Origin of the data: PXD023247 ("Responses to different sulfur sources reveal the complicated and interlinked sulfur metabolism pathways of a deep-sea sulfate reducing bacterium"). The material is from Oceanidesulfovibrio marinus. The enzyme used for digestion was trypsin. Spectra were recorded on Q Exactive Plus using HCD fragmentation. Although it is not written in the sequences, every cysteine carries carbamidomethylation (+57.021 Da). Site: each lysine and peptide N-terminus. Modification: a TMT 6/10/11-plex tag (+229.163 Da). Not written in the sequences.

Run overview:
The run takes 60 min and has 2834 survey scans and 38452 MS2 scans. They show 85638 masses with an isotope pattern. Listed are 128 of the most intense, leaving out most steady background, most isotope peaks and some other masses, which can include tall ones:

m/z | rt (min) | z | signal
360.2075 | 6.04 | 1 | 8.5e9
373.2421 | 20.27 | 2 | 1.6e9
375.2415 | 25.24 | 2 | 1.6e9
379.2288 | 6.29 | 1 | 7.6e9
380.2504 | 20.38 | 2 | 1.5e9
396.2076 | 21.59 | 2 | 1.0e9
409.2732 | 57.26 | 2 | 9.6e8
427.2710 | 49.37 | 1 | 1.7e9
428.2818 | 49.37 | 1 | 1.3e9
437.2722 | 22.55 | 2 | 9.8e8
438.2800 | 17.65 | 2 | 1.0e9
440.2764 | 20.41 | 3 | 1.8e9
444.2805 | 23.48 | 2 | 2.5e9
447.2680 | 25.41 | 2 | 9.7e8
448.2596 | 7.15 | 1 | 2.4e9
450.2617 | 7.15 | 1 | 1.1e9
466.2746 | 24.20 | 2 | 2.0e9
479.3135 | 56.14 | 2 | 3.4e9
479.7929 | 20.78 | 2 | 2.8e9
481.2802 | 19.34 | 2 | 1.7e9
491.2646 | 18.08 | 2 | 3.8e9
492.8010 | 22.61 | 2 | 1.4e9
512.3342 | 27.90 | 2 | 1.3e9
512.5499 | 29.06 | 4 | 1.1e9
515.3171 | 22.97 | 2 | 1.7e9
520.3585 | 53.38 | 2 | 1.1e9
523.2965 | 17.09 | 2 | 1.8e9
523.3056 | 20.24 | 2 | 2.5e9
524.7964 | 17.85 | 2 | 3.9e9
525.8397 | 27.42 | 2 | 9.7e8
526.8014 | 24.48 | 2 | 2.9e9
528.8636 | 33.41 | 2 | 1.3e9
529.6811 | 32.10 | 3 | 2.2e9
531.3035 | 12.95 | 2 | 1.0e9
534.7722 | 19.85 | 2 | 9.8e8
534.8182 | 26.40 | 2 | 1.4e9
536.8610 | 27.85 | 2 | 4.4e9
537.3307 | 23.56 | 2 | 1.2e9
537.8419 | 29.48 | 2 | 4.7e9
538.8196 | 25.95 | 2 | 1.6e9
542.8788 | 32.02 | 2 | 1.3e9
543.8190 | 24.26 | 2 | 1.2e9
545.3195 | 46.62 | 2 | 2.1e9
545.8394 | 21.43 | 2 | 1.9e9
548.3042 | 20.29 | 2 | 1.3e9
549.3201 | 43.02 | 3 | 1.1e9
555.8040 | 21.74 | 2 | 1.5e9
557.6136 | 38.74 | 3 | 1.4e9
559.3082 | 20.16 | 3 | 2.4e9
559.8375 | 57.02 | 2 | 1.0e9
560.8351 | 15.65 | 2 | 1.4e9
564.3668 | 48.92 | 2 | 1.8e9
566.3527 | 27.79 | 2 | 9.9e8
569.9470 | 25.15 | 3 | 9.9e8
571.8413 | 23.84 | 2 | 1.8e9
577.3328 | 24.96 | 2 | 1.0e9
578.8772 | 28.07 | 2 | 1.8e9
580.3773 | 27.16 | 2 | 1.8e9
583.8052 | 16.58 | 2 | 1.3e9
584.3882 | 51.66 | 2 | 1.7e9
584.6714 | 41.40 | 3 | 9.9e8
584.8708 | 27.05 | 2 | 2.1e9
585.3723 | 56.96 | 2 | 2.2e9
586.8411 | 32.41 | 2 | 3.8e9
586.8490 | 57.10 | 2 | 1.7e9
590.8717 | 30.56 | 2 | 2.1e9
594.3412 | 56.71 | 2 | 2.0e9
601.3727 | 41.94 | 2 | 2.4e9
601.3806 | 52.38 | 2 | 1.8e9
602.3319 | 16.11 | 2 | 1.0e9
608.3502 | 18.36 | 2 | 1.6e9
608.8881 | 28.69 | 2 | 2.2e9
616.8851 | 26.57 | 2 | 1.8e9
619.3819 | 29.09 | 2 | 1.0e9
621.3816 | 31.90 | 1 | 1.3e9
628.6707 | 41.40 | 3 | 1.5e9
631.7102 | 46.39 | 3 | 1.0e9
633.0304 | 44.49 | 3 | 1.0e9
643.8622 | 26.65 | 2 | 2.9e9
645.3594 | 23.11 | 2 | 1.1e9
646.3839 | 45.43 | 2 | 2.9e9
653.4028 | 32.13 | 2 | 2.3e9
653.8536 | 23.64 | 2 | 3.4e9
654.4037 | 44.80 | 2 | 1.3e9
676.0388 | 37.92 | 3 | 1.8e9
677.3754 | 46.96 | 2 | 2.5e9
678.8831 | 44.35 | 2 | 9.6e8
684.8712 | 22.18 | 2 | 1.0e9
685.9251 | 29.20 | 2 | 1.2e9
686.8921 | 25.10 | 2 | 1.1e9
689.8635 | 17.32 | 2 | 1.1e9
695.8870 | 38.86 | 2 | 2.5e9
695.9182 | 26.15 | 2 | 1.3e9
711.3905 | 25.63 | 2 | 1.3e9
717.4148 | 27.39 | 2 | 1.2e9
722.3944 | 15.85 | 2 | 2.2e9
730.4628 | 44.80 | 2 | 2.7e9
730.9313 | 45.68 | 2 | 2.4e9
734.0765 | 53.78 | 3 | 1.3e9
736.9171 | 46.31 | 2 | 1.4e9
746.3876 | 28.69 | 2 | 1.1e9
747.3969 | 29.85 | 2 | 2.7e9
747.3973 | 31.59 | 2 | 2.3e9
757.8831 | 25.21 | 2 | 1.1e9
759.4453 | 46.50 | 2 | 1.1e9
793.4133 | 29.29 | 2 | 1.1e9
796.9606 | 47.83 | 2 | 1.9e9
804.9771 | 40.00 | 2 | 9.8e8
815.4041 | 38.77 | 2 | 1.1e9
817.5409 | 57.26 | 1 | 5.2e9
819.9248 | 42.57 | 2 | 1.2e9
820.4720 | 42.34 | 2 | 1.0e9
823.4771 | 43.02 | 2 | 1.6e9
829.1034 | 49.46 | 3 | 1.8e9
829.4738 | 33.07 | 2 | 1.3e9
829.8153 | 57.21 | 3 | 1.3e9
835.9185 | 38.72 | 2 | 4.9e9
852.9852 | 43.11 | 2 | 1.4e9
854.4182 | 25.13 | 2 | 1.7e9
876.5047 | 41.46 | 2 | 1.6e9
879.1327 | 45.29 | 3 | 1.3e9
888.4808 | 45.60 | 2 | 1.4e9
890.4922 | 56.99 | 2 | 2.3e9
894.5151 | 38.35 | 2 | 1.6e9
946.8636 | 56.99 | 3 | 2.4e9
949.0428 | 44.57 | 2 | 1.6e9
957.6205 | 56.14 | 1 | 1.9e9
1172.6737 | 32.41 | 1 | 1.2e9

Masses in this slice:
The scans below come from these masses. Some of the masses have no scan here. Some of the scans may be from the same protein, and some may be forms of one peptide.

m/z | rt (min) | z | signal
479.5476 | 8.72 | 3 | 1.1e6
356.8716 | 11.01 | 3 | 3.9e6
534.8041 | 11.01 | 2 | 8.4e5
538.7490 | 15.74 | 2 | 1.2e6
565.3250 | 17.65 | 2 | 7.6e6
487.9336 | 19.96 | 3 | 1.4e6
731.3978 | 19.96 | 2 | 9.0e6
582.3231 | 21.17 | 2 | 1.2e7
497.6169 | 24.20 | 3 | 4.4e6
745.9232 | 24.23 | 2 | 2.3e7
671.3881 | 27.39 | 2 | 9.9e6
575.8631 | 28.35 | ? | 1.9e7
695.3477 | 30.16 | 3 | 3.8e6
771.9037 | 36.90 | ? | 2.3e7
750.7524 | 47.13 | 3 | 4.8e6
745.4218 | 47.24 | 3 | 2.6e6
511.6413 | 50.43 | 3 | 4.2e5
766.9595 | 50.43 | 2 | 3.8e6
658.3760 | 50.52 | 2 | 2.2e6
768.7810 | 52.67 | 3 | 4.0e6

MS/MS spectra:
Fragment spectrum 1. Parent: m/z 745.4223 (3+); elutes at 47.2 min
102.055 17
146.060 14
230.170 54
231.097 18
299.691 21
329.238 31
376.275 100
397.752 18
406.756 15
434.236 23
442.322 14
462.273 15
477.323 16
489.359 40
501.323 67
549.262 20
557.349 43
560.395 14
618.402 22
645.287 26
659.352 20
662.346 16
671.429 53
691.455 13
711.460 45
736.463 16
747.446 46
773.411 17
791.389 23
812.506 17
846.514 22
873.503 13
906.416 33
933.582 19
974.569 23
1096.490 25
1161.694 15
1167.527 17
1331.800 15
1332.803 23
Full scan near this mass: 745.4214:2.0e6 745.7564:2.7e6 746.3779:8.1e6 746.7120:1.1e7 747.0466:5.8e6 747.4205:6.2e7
Matched peaks:
376.275 y1
489.359 y2
618.402 y3
747.446 y4
846.514 y5
671.429 b5
873.503 b6
773.411 y12-H2O++
102.055 immonium E
230.170 intact tag
Hits:
  GAVTLW[+15.9949]TSAQGAVEELK [probable, 90%]
Protein: YtxH domain-containing protein (DQK91_01185, A0A6P1ZMK9)

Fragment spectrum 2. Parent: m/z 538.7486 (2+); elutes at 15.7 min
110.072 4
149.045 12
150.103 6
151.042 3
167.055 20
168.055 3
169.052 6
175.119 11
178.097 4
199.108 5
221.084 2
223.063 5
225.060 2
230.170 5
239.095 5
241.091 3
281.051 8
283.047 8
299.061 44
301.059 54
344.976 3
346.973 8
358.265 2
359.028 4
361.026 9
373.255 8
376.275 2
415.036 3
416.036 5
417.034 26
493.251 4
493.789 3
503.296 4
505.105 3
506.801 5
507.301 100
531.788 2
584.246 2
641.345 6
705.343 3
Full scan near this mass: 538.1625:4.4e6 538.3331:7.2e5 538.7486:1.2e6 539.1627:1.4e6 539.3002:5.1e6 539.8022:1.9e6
Matched peaks: nothing assigned
Hits: unassigned

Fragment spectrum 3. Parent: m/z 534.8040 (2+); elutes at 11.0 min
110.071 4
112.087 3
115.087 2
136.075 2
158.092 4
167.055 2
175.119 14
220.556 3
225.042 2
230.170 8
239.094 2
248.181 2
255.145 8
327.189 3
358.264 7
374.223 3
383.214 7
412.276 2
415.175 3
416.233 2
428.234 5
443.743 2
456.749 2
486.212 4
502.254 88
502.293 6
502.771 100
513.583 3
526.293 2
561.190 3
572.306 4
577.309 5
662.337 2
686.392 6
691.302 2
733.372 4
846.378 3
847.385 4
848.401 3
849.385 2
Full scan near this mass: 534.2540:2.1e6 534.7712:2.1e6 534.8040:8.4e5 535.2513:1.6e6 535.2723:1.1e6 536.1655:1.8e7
Matched peaks:
175.119 y1
383.214 y3
686.392 b4
158.092 y1-NH3
526.293 precursor-NH3++
110.071 immonium H
112.087 immonium R-NH3
230.170 intact tag
Hits:
  LVEDHAR [probable, 90%]
Protein: HAMP domain-containing protein (E8L03_16160, A0ABX6NL67)

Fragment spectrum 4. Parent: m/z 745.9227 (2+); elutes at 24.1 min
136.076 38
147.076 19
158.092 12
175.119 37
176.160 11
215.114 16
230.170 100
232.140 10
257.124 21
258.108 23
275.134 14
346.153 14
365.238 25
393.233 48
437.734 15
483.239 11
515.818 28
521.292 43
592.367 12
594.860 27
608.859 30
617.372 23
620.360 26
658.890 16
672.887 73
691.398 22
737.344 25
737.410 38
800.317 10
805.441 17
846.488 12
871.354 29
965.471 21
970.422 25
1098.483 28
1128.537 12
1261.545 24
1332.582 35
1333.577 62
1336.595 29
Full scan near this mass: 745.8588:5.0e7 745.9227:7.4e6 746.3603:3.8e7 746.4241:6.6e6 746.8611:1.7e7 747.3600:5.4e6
Matched peaks:
147.076 y1
275.134 y2
515.818 b5++
608.859 b6++
672.887 b7++
257.124 y2-H2O
258.108 y2-NH3
737.410 precursor-NH3++
230.170 intact tag
Hits:
  KEINSWQQ [probable, 90%]
Protein: CsbD family protein (DQK91_05600, A0A6P1ZHT1)
Further peaks fit a co-eluting peptide: YQVANCYMGR (2+), giving y1 175.119, y2 232.140, b2 521.292, b3 620.360, b4 691.398, y6 800.317, b5 805.441, y7 871.354, b6 965.471, y8 970.422, y9 1098.483, b7 1128.537

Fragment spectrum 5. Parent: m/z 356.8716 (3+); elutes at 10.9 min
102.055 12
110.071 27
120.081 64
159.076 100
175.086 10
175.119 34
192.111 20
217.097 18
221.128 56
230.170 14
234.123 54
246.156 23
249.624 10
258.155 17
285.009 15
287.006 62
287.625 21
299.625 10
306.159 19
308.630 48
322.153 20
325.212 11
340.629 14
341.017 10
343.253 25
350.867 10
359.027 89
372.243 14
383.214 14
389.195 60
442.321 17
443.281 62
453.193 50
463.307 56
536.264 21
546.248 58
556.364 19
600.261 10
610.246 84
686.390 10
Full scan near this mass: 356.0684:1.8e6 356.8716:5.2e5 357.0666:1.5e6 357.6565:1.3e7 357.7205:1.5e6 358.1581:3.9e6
The same neutral mass as scan 3, in a different charge state and at about the same time. Recurring here: that scan's b4, y1 and y3.
Matched peaks:
175.119 y1
246.156 y2
383.214 y3
192.111 y3++
249.624 y4++
343.253 b1
442.321 b2
686.390 b4
350.867 precursor-H2O+++
102.055 immonium E
110.071 immonium H
230.170 intact tag
Hits:
  LVEDHAR [secure, 99%]
Protein: HAMP domain-containing protein (E8L03_16160, A0ABX6NL67)

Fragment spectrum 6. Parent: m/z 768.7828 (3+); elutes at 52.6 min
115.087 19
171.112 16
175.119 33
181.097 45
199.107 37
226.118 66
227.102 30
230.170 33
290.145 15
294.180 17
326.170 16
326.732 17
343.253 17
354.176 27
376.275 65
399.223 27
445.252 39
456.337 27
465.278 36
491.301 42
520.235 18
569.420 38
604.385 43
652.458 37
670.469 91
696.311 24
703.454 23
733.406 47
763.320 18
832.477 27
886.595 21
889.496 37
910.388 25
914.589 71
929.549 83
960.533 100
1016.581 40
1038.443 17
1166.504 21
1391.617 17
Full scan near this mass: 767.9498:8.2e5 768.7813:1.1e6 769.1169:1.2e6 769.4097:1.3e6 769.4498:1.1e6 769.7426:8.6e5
Matched peaks: nothing assigned
Hits: no peptide assigned

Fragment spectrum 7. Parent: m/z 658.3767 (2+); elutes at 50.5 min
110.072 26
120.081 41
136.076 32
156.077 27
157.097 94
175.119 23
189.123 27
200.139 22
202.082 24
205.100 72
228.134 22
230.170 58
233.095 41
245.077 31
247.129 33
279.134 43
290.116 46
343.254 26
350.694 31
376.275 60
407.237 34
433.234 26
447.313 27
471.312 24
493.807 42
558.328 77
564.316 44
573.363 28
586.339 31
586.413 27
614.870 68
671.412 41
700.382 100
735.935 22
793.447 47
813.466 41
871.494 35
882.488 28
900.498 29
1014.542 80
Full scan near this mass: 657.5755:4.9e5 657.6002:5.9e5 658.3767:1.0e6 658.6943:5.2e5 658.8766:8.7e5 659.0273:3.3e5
Matched peaks:
189.123 y2
343.254 b1
471.312 b2
586.339 b3
700.382 b4
813.466 b5
900.498 b6
1014.542 b7
882.488 b6-H2O
230.170 intact tag
Hits:
  LQDNLSNLGL [secure, 99%]
Protein: 6-phosphofructokinase (DQK91_11620, A0A6P1ZFA1)

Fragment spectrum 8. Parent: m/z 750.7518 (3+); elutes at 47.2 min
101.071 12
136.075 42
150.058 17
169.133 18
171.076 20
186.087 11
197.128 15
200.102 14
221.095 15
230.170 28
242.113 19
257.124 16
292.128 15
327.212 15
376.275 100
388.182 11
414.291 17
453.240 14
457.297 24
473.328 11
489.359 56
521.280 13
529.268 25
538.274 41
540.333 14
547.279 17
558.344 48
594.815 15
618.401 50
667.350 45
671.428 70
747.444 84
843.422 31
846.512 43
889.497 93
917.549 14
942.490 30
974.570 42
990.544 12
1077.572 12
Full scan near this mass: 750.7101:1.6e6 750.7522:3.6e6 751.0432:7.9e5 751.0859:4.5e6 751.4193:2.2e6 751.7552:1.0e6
Compared with scan 1, this peptide measures about 15.99 Da heavier. The peaks in common include scan 1's b5, y1, y2, y3, y4 and y5. Moved by the same mass: that scan's b6 to 889.497.
Matched peaks:
376.275 y1
489.359 y2
618.401 y3
747.444 y4
846.512 y5
917.549 y6
974.570 y7
457.297 b3
558.344 b4
671.428 b5
889.497 b6
990.544 b7
1077.572 b8
540.333 b4-H2O
186.087 int. QG
200.102 int. AQ
257.124 int. AQG
388.182 int. TSAQ
101.071 immonium Q
230.170 intact tag
Hits:
  GAVTLW[+31.9898]TSAQGAVEELK [probable, 90%]
Protein: YtxH domain-containing protein (DQK91_01185, A0A6P1ZMK9)

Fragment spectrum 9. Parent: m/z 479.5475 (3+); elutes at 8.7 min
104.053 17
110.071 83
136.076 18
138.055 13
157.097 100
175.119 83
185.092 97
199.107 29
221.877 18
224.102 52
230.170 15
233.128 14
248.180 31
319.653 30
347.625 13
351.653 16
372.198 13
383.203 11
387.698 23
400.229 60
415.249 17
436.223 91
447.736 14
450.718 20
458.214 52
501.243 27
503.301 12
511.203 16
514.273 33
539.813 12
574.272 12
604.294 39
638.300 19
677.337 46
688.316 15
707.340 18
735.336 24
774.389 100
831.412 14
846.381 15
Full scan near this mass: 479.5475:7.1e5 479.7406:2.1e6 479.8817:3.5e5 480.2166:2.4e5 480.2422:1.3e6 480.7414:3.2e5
Matched peaks:
175.119 y1
351.653 y5++
604.294 b4
735.336 b5
372.198 y3-CH4SO
501.243 y4-CH4SO
638.300 y5-CH4SO
319.653 y5-CH4SO++
400.229 b2-H2O
707.340 a5
458.214 precursor-CH4SO+++
104.053 immonium M
110.071 immonium H
230.170 intact tag
Hits:
  GMEGMHENM[+15.9949]R [probable, 90%]
Protein: HAMP domain-containing protein (E8L03_16160, A0ABX6NL67)

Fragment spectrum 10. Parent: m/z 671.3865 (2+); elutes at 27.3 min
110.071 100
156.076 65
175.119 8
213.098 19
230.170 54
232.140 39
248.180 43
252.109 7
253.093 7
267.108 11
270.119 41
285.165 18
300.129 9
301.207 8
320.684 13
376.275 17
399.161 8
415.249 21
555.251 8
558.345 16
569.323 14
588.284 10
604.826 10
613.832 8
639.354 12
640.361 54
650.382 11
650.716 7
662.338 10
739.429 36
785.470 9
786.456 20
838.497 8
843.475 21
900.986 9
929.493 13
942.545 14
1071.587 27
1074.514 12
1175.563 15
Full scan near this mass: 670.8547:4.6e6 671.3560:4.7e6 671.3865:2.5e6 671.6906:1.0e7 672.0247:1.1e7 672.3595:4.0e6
Matched peaks:
175.119 y1
232.140 y2
558.345 b4
785.470 b6
230.170 intact tag
Hits:
  SGIAVQPLDGR [probable, 90%]
Protein: HAMP domain-containing protein (E8L03_16160, A0ABX6NL67)

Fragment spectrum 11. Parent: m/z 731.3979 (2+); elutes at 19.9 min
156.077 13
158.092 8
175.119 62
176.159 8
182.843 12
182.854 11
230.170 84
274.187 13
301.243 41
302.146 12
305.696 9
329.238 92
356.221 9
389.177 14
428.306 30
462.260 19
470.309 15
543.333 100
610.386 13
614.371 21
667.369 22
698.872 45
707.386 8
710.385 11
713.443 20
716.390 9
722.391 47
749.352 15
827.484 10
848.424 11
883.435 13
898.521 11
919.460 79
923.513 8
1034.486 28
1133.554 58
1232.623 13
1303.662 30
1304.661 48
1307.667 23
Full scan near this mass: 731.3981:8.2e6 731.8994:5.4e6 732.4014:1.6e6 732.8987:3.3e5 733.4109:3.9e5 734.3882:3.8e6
Matched peaks:
175.119 y1
749.352 y8
848.424 y9
919.460 y10
1034.486 y11
1133.554 y12
329.238 b1
428.306 b2
543.333 b3
614.371 b4
713.443 b5
827.484 b6
898.521 b7
158.092 y1-NH3
302.146 y3-NH3
389.177 y4-NH3
301.243 a1
722.391 precursor-H2O++
230.170 intact tag
Hits:
  VVDAVNASASGSR [secure, 99%]
Protein: ABC transporter ATP-binding protein (E8L03_10215, A0ABX6NG76)

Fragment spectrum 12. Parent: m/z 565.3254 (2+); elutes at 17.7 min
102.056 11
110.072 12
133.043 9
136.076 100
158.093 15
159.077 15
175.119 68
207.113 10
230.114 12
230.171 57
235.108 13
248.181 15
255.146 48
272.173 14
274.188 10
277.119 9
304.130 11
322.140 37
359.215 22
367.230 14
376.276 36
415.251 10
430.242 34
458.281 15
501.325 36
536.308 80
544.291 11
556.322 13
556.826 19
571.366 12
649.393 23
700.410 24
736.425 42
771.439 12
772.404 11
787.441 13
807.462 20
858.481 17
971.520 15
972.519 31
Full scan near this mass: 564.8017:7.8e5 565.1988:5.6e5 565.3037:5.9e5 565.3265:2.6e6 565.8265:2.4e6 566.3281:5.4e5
Matched peaks:
175.119 y1
272.173 y2
430.242 y4
771.439 y7
359.215 b1
458.281 b2
571.366 b3
700.410 b4
787.441 b5
858.481 b6
158.093 y1-NH3
255.146 y2-NH3
207.113 y4-NH3++
556.322 precursor-H2O++
102.056 immonium E
230.171 intact tag
Hits:
  EVIESAPR [secure, 99%]
Protein: Hydroxyacid dehydrogenase (E8L03_03235, A0ABX6NE18)

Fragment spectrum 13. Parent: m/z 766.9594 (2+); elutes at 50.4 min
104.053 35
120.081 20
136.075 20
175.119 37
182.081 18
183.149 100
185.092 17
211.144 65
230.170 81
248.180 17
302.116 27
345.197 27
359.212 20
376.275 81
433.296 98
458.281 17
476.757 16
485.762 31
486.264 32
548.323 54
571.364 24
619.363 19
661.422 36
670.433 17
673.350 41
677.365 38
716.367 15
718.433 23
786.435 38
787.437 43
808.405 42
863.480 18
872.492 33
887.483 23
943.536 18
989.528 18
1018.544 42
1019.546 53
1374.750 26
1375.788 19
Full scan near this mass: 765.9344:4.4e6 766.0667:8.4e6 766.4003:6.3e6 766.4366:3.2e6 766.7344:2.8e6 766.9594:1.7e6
Matched peaks:
376.275 y1
661.422 y3
863.480 y5
345.197 b1
458.281 b2
571.364 b3
670.433 b4
872.492 b6
230.170 intact tag
Hits:
  DLLVSDWVK [secure, 99%]
Protein: 6-phosphofructokinase (DQK91_11620, A0A6P1ZFA1)
Further peaks fit a co-eluting peptide: QEWLTTMSAPIMEDGK (3+), giving y2 433.296, y3 548.323, b3 673.350, y4 677.365, b4 786.435, y5 808.405, b5 887.483, y7 1018.544

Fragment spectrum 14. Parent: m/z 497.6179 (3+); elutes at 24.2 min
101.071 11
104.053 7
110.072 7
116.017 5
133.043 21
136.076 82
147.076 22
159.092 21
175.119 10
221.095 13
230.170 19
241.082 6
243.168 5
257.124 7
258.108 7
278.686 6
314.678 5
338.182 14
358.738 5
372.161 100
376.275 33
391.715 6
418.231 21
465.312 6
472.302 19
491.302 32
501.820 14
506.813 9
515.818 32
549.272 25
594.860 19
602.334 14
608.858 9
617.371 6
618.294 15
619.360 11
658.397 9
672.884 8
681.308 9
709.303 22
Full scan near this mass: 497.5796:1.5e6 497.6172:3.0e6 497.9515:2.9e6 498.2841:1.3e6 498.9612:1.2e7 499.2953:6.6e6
The same neutral mass as scan 4, in a different charge state and at about the same time. Shared peaks include scan 4's b5++, b6++, b7++ and y1.
Matched peaks:
147.076 y1
358.738 b2++
472.302 b4++
515.818 b5++
608.858 b6++
672.884 b7++
257.124 y2-H2O
258.108 y2-NH3
506.813 b5-H2O++
101.071 immonium Q
159.092 immonium W
230.170 intact tag
Hits:
  KEINSWQQ [secure, 99%]
Protein: CsbD family protein (DQK91_05600, A0A6P1ZHT1)

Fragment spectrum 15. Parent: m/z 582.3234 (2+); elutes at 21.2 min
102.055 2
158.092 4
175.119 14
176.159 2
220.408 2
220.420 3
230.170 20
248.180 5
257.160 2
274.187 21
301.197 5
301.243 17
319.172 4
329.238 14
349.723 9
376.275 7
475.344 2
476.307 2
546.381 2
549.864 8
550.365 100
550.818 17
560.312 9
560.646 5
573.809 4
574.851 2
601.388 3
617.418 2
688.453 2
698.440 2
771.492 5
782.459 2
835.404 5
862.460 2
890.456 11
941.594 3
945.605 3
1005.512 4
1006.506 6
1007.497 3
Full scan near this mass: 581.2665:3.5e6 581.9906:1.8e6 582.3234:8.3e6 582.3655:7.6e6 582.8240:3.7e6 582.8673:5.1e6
Matched peaks:
175.119 y1
274.187 y2
835.404 y7
329.238 b1
476.307 b2
890.456 b6
158.092 y1-NH3
257.160 y2-NH3
301.243 a1
862.460 a6
573.809 precursor-NH3++
102.055 immonium E
230.170 intact tag
Hits:
  VFNNGEVR [secure, 99%]
Protein: 6-phosphofructokinase (DQK91_11620, A0A6P1ZFA1)

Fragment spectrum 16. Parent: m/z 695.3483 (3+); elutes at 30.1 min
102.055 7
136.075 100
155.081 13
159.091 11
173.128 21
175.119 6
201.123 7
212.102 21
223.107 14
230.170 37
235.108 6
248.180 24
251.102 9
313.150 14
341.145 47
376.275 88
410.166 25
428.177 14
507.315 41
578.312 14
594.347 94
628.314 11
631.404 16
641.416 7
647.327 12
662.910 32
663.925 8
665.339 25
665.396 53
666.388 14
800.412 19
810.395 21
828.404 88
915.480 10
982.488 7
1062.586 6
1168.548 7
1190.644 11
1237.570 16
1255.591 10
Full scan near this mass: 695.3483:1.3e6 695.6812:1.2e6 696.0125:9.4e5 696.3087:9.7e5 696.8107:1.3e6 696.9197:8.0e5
Matched peaks:
376.275 y1
507.315 y2
594.347 y3
665.396 y4
915.480 y6
628.314 y10++
578.312 b3
665.339 b4
828.404 b5
982.488 b7
1168.548 b9
1255.591 b10
647.327 b4-H2O
810.395 b5-H2O
1237.570 b10-H2O
800.412 a5
155.081 int. PG
212.102 int. PGG
223.107 int. SY-CO
235.108 int. YA
251.102 int. SY
341.145 int. PGGE
428.177 int. PGGES
102.055 immonium E
136.075 immonium Y
230.170 intact tag
Hits:
  YNASYPGGESYASMK with an M+1 precursor [secure, 99%]
Protein: 6-phosphofructokinase (DQK91_11620, A0A6P1ZFA1)

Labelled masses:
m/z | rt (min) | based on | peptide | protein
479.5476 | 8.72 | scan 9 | GMEGMHENM[+15.9949]R | HAMP domain-containing protein (A0ABX6NL67)
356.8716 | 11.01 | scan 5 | LVEDHAR | HAMP domain-containing protein (A0ABX6NL67)
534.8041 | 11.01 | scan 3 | LVEDHAR | HAMP domain-containing protein (A0ABX6NL67)
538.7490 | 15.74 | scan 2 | unassigned | -
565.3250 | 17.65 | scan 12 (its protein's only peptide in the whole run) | EVIESAPR | Hydroxyacid dehydrogenase (A0ABX6NE18) (rests on one peptide)
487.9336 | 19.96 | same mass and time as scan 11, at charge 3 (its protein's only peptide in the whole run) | VVDAVNASASGSR | ABC transporter ATP-binding protein (A0ABX6NG76) (rests on one peptide)
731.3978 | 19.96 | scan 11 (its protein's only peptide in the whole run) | VVDAVNASASGSR | ABC transporter ATP-binding protein (A0ABX6NG76) (rests on one peptide)
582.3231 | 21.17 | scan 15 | VFNNGEVR | 6-phosphofructokinase (A0A6P1ZFA1)
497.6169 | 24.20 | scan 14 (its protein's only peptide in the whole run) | KEINSWQQ | CsbD family protein (A0A6P1ZHT1) (rests on one peptide)
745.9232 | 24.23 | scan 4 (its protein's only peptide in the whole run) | KEINSWQQ | CsbD family protein (A0A6P1ZHT1) (rests on one peptide)
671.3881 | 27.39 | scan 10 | SGIAVQPLDGR | HAMP domain-containing protein (A0ABX6NL67)
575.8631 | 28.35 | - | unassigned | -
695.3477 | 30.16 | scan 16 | YNASYPGGESYASMK with an M+1 precursor | 6-phosphofructokinase (A0A6P1ZFA1)
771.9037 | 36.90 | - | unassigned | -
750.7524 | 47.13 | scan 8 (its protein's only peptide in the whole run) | GAVTLW[+31.9898]TSAQGAVEELK | YtxH domain-containing protein (A0A6P1ZMK9) (rests on one peptide)
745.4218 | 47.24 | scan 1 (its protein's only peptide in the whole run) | GAVTLW[+15.9949]TSAQGAVEELK | YtxH domain-containing protein (A0A6P1ZMK9) (rests on one peptide)
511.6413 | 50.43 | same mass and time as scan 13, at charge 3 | DLLVSDWVK | 6-phosphofructokinase (A0A6P1ZFA1)
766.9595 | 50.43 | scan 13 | DLLVSDWVK | 6-phosphofructokinase (A0A6P1ZFA1)
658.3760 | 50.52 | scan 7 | LQDNLSNLGL | 6-phosphofructokinase (A0A6P1ZFA1)
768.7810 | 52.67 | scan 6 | unassigned | -

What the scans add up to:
- Scans 3, 5, 9 and 10: 3 peptides of HAMP domain-containing protein (E8L03_16160, A0ABX6NL67). These scans cover residues 56-62, 230-239 and 379-389 of its 761 residues.
- Scans 7, 13, 15 and 16: 4 peptides of 6-phosphofructokinase (DQK91_11620, A0A6P1ZFA1). These scans cover residues 32-41, 45-52, 223-231 and 340-354 of its 425 residues.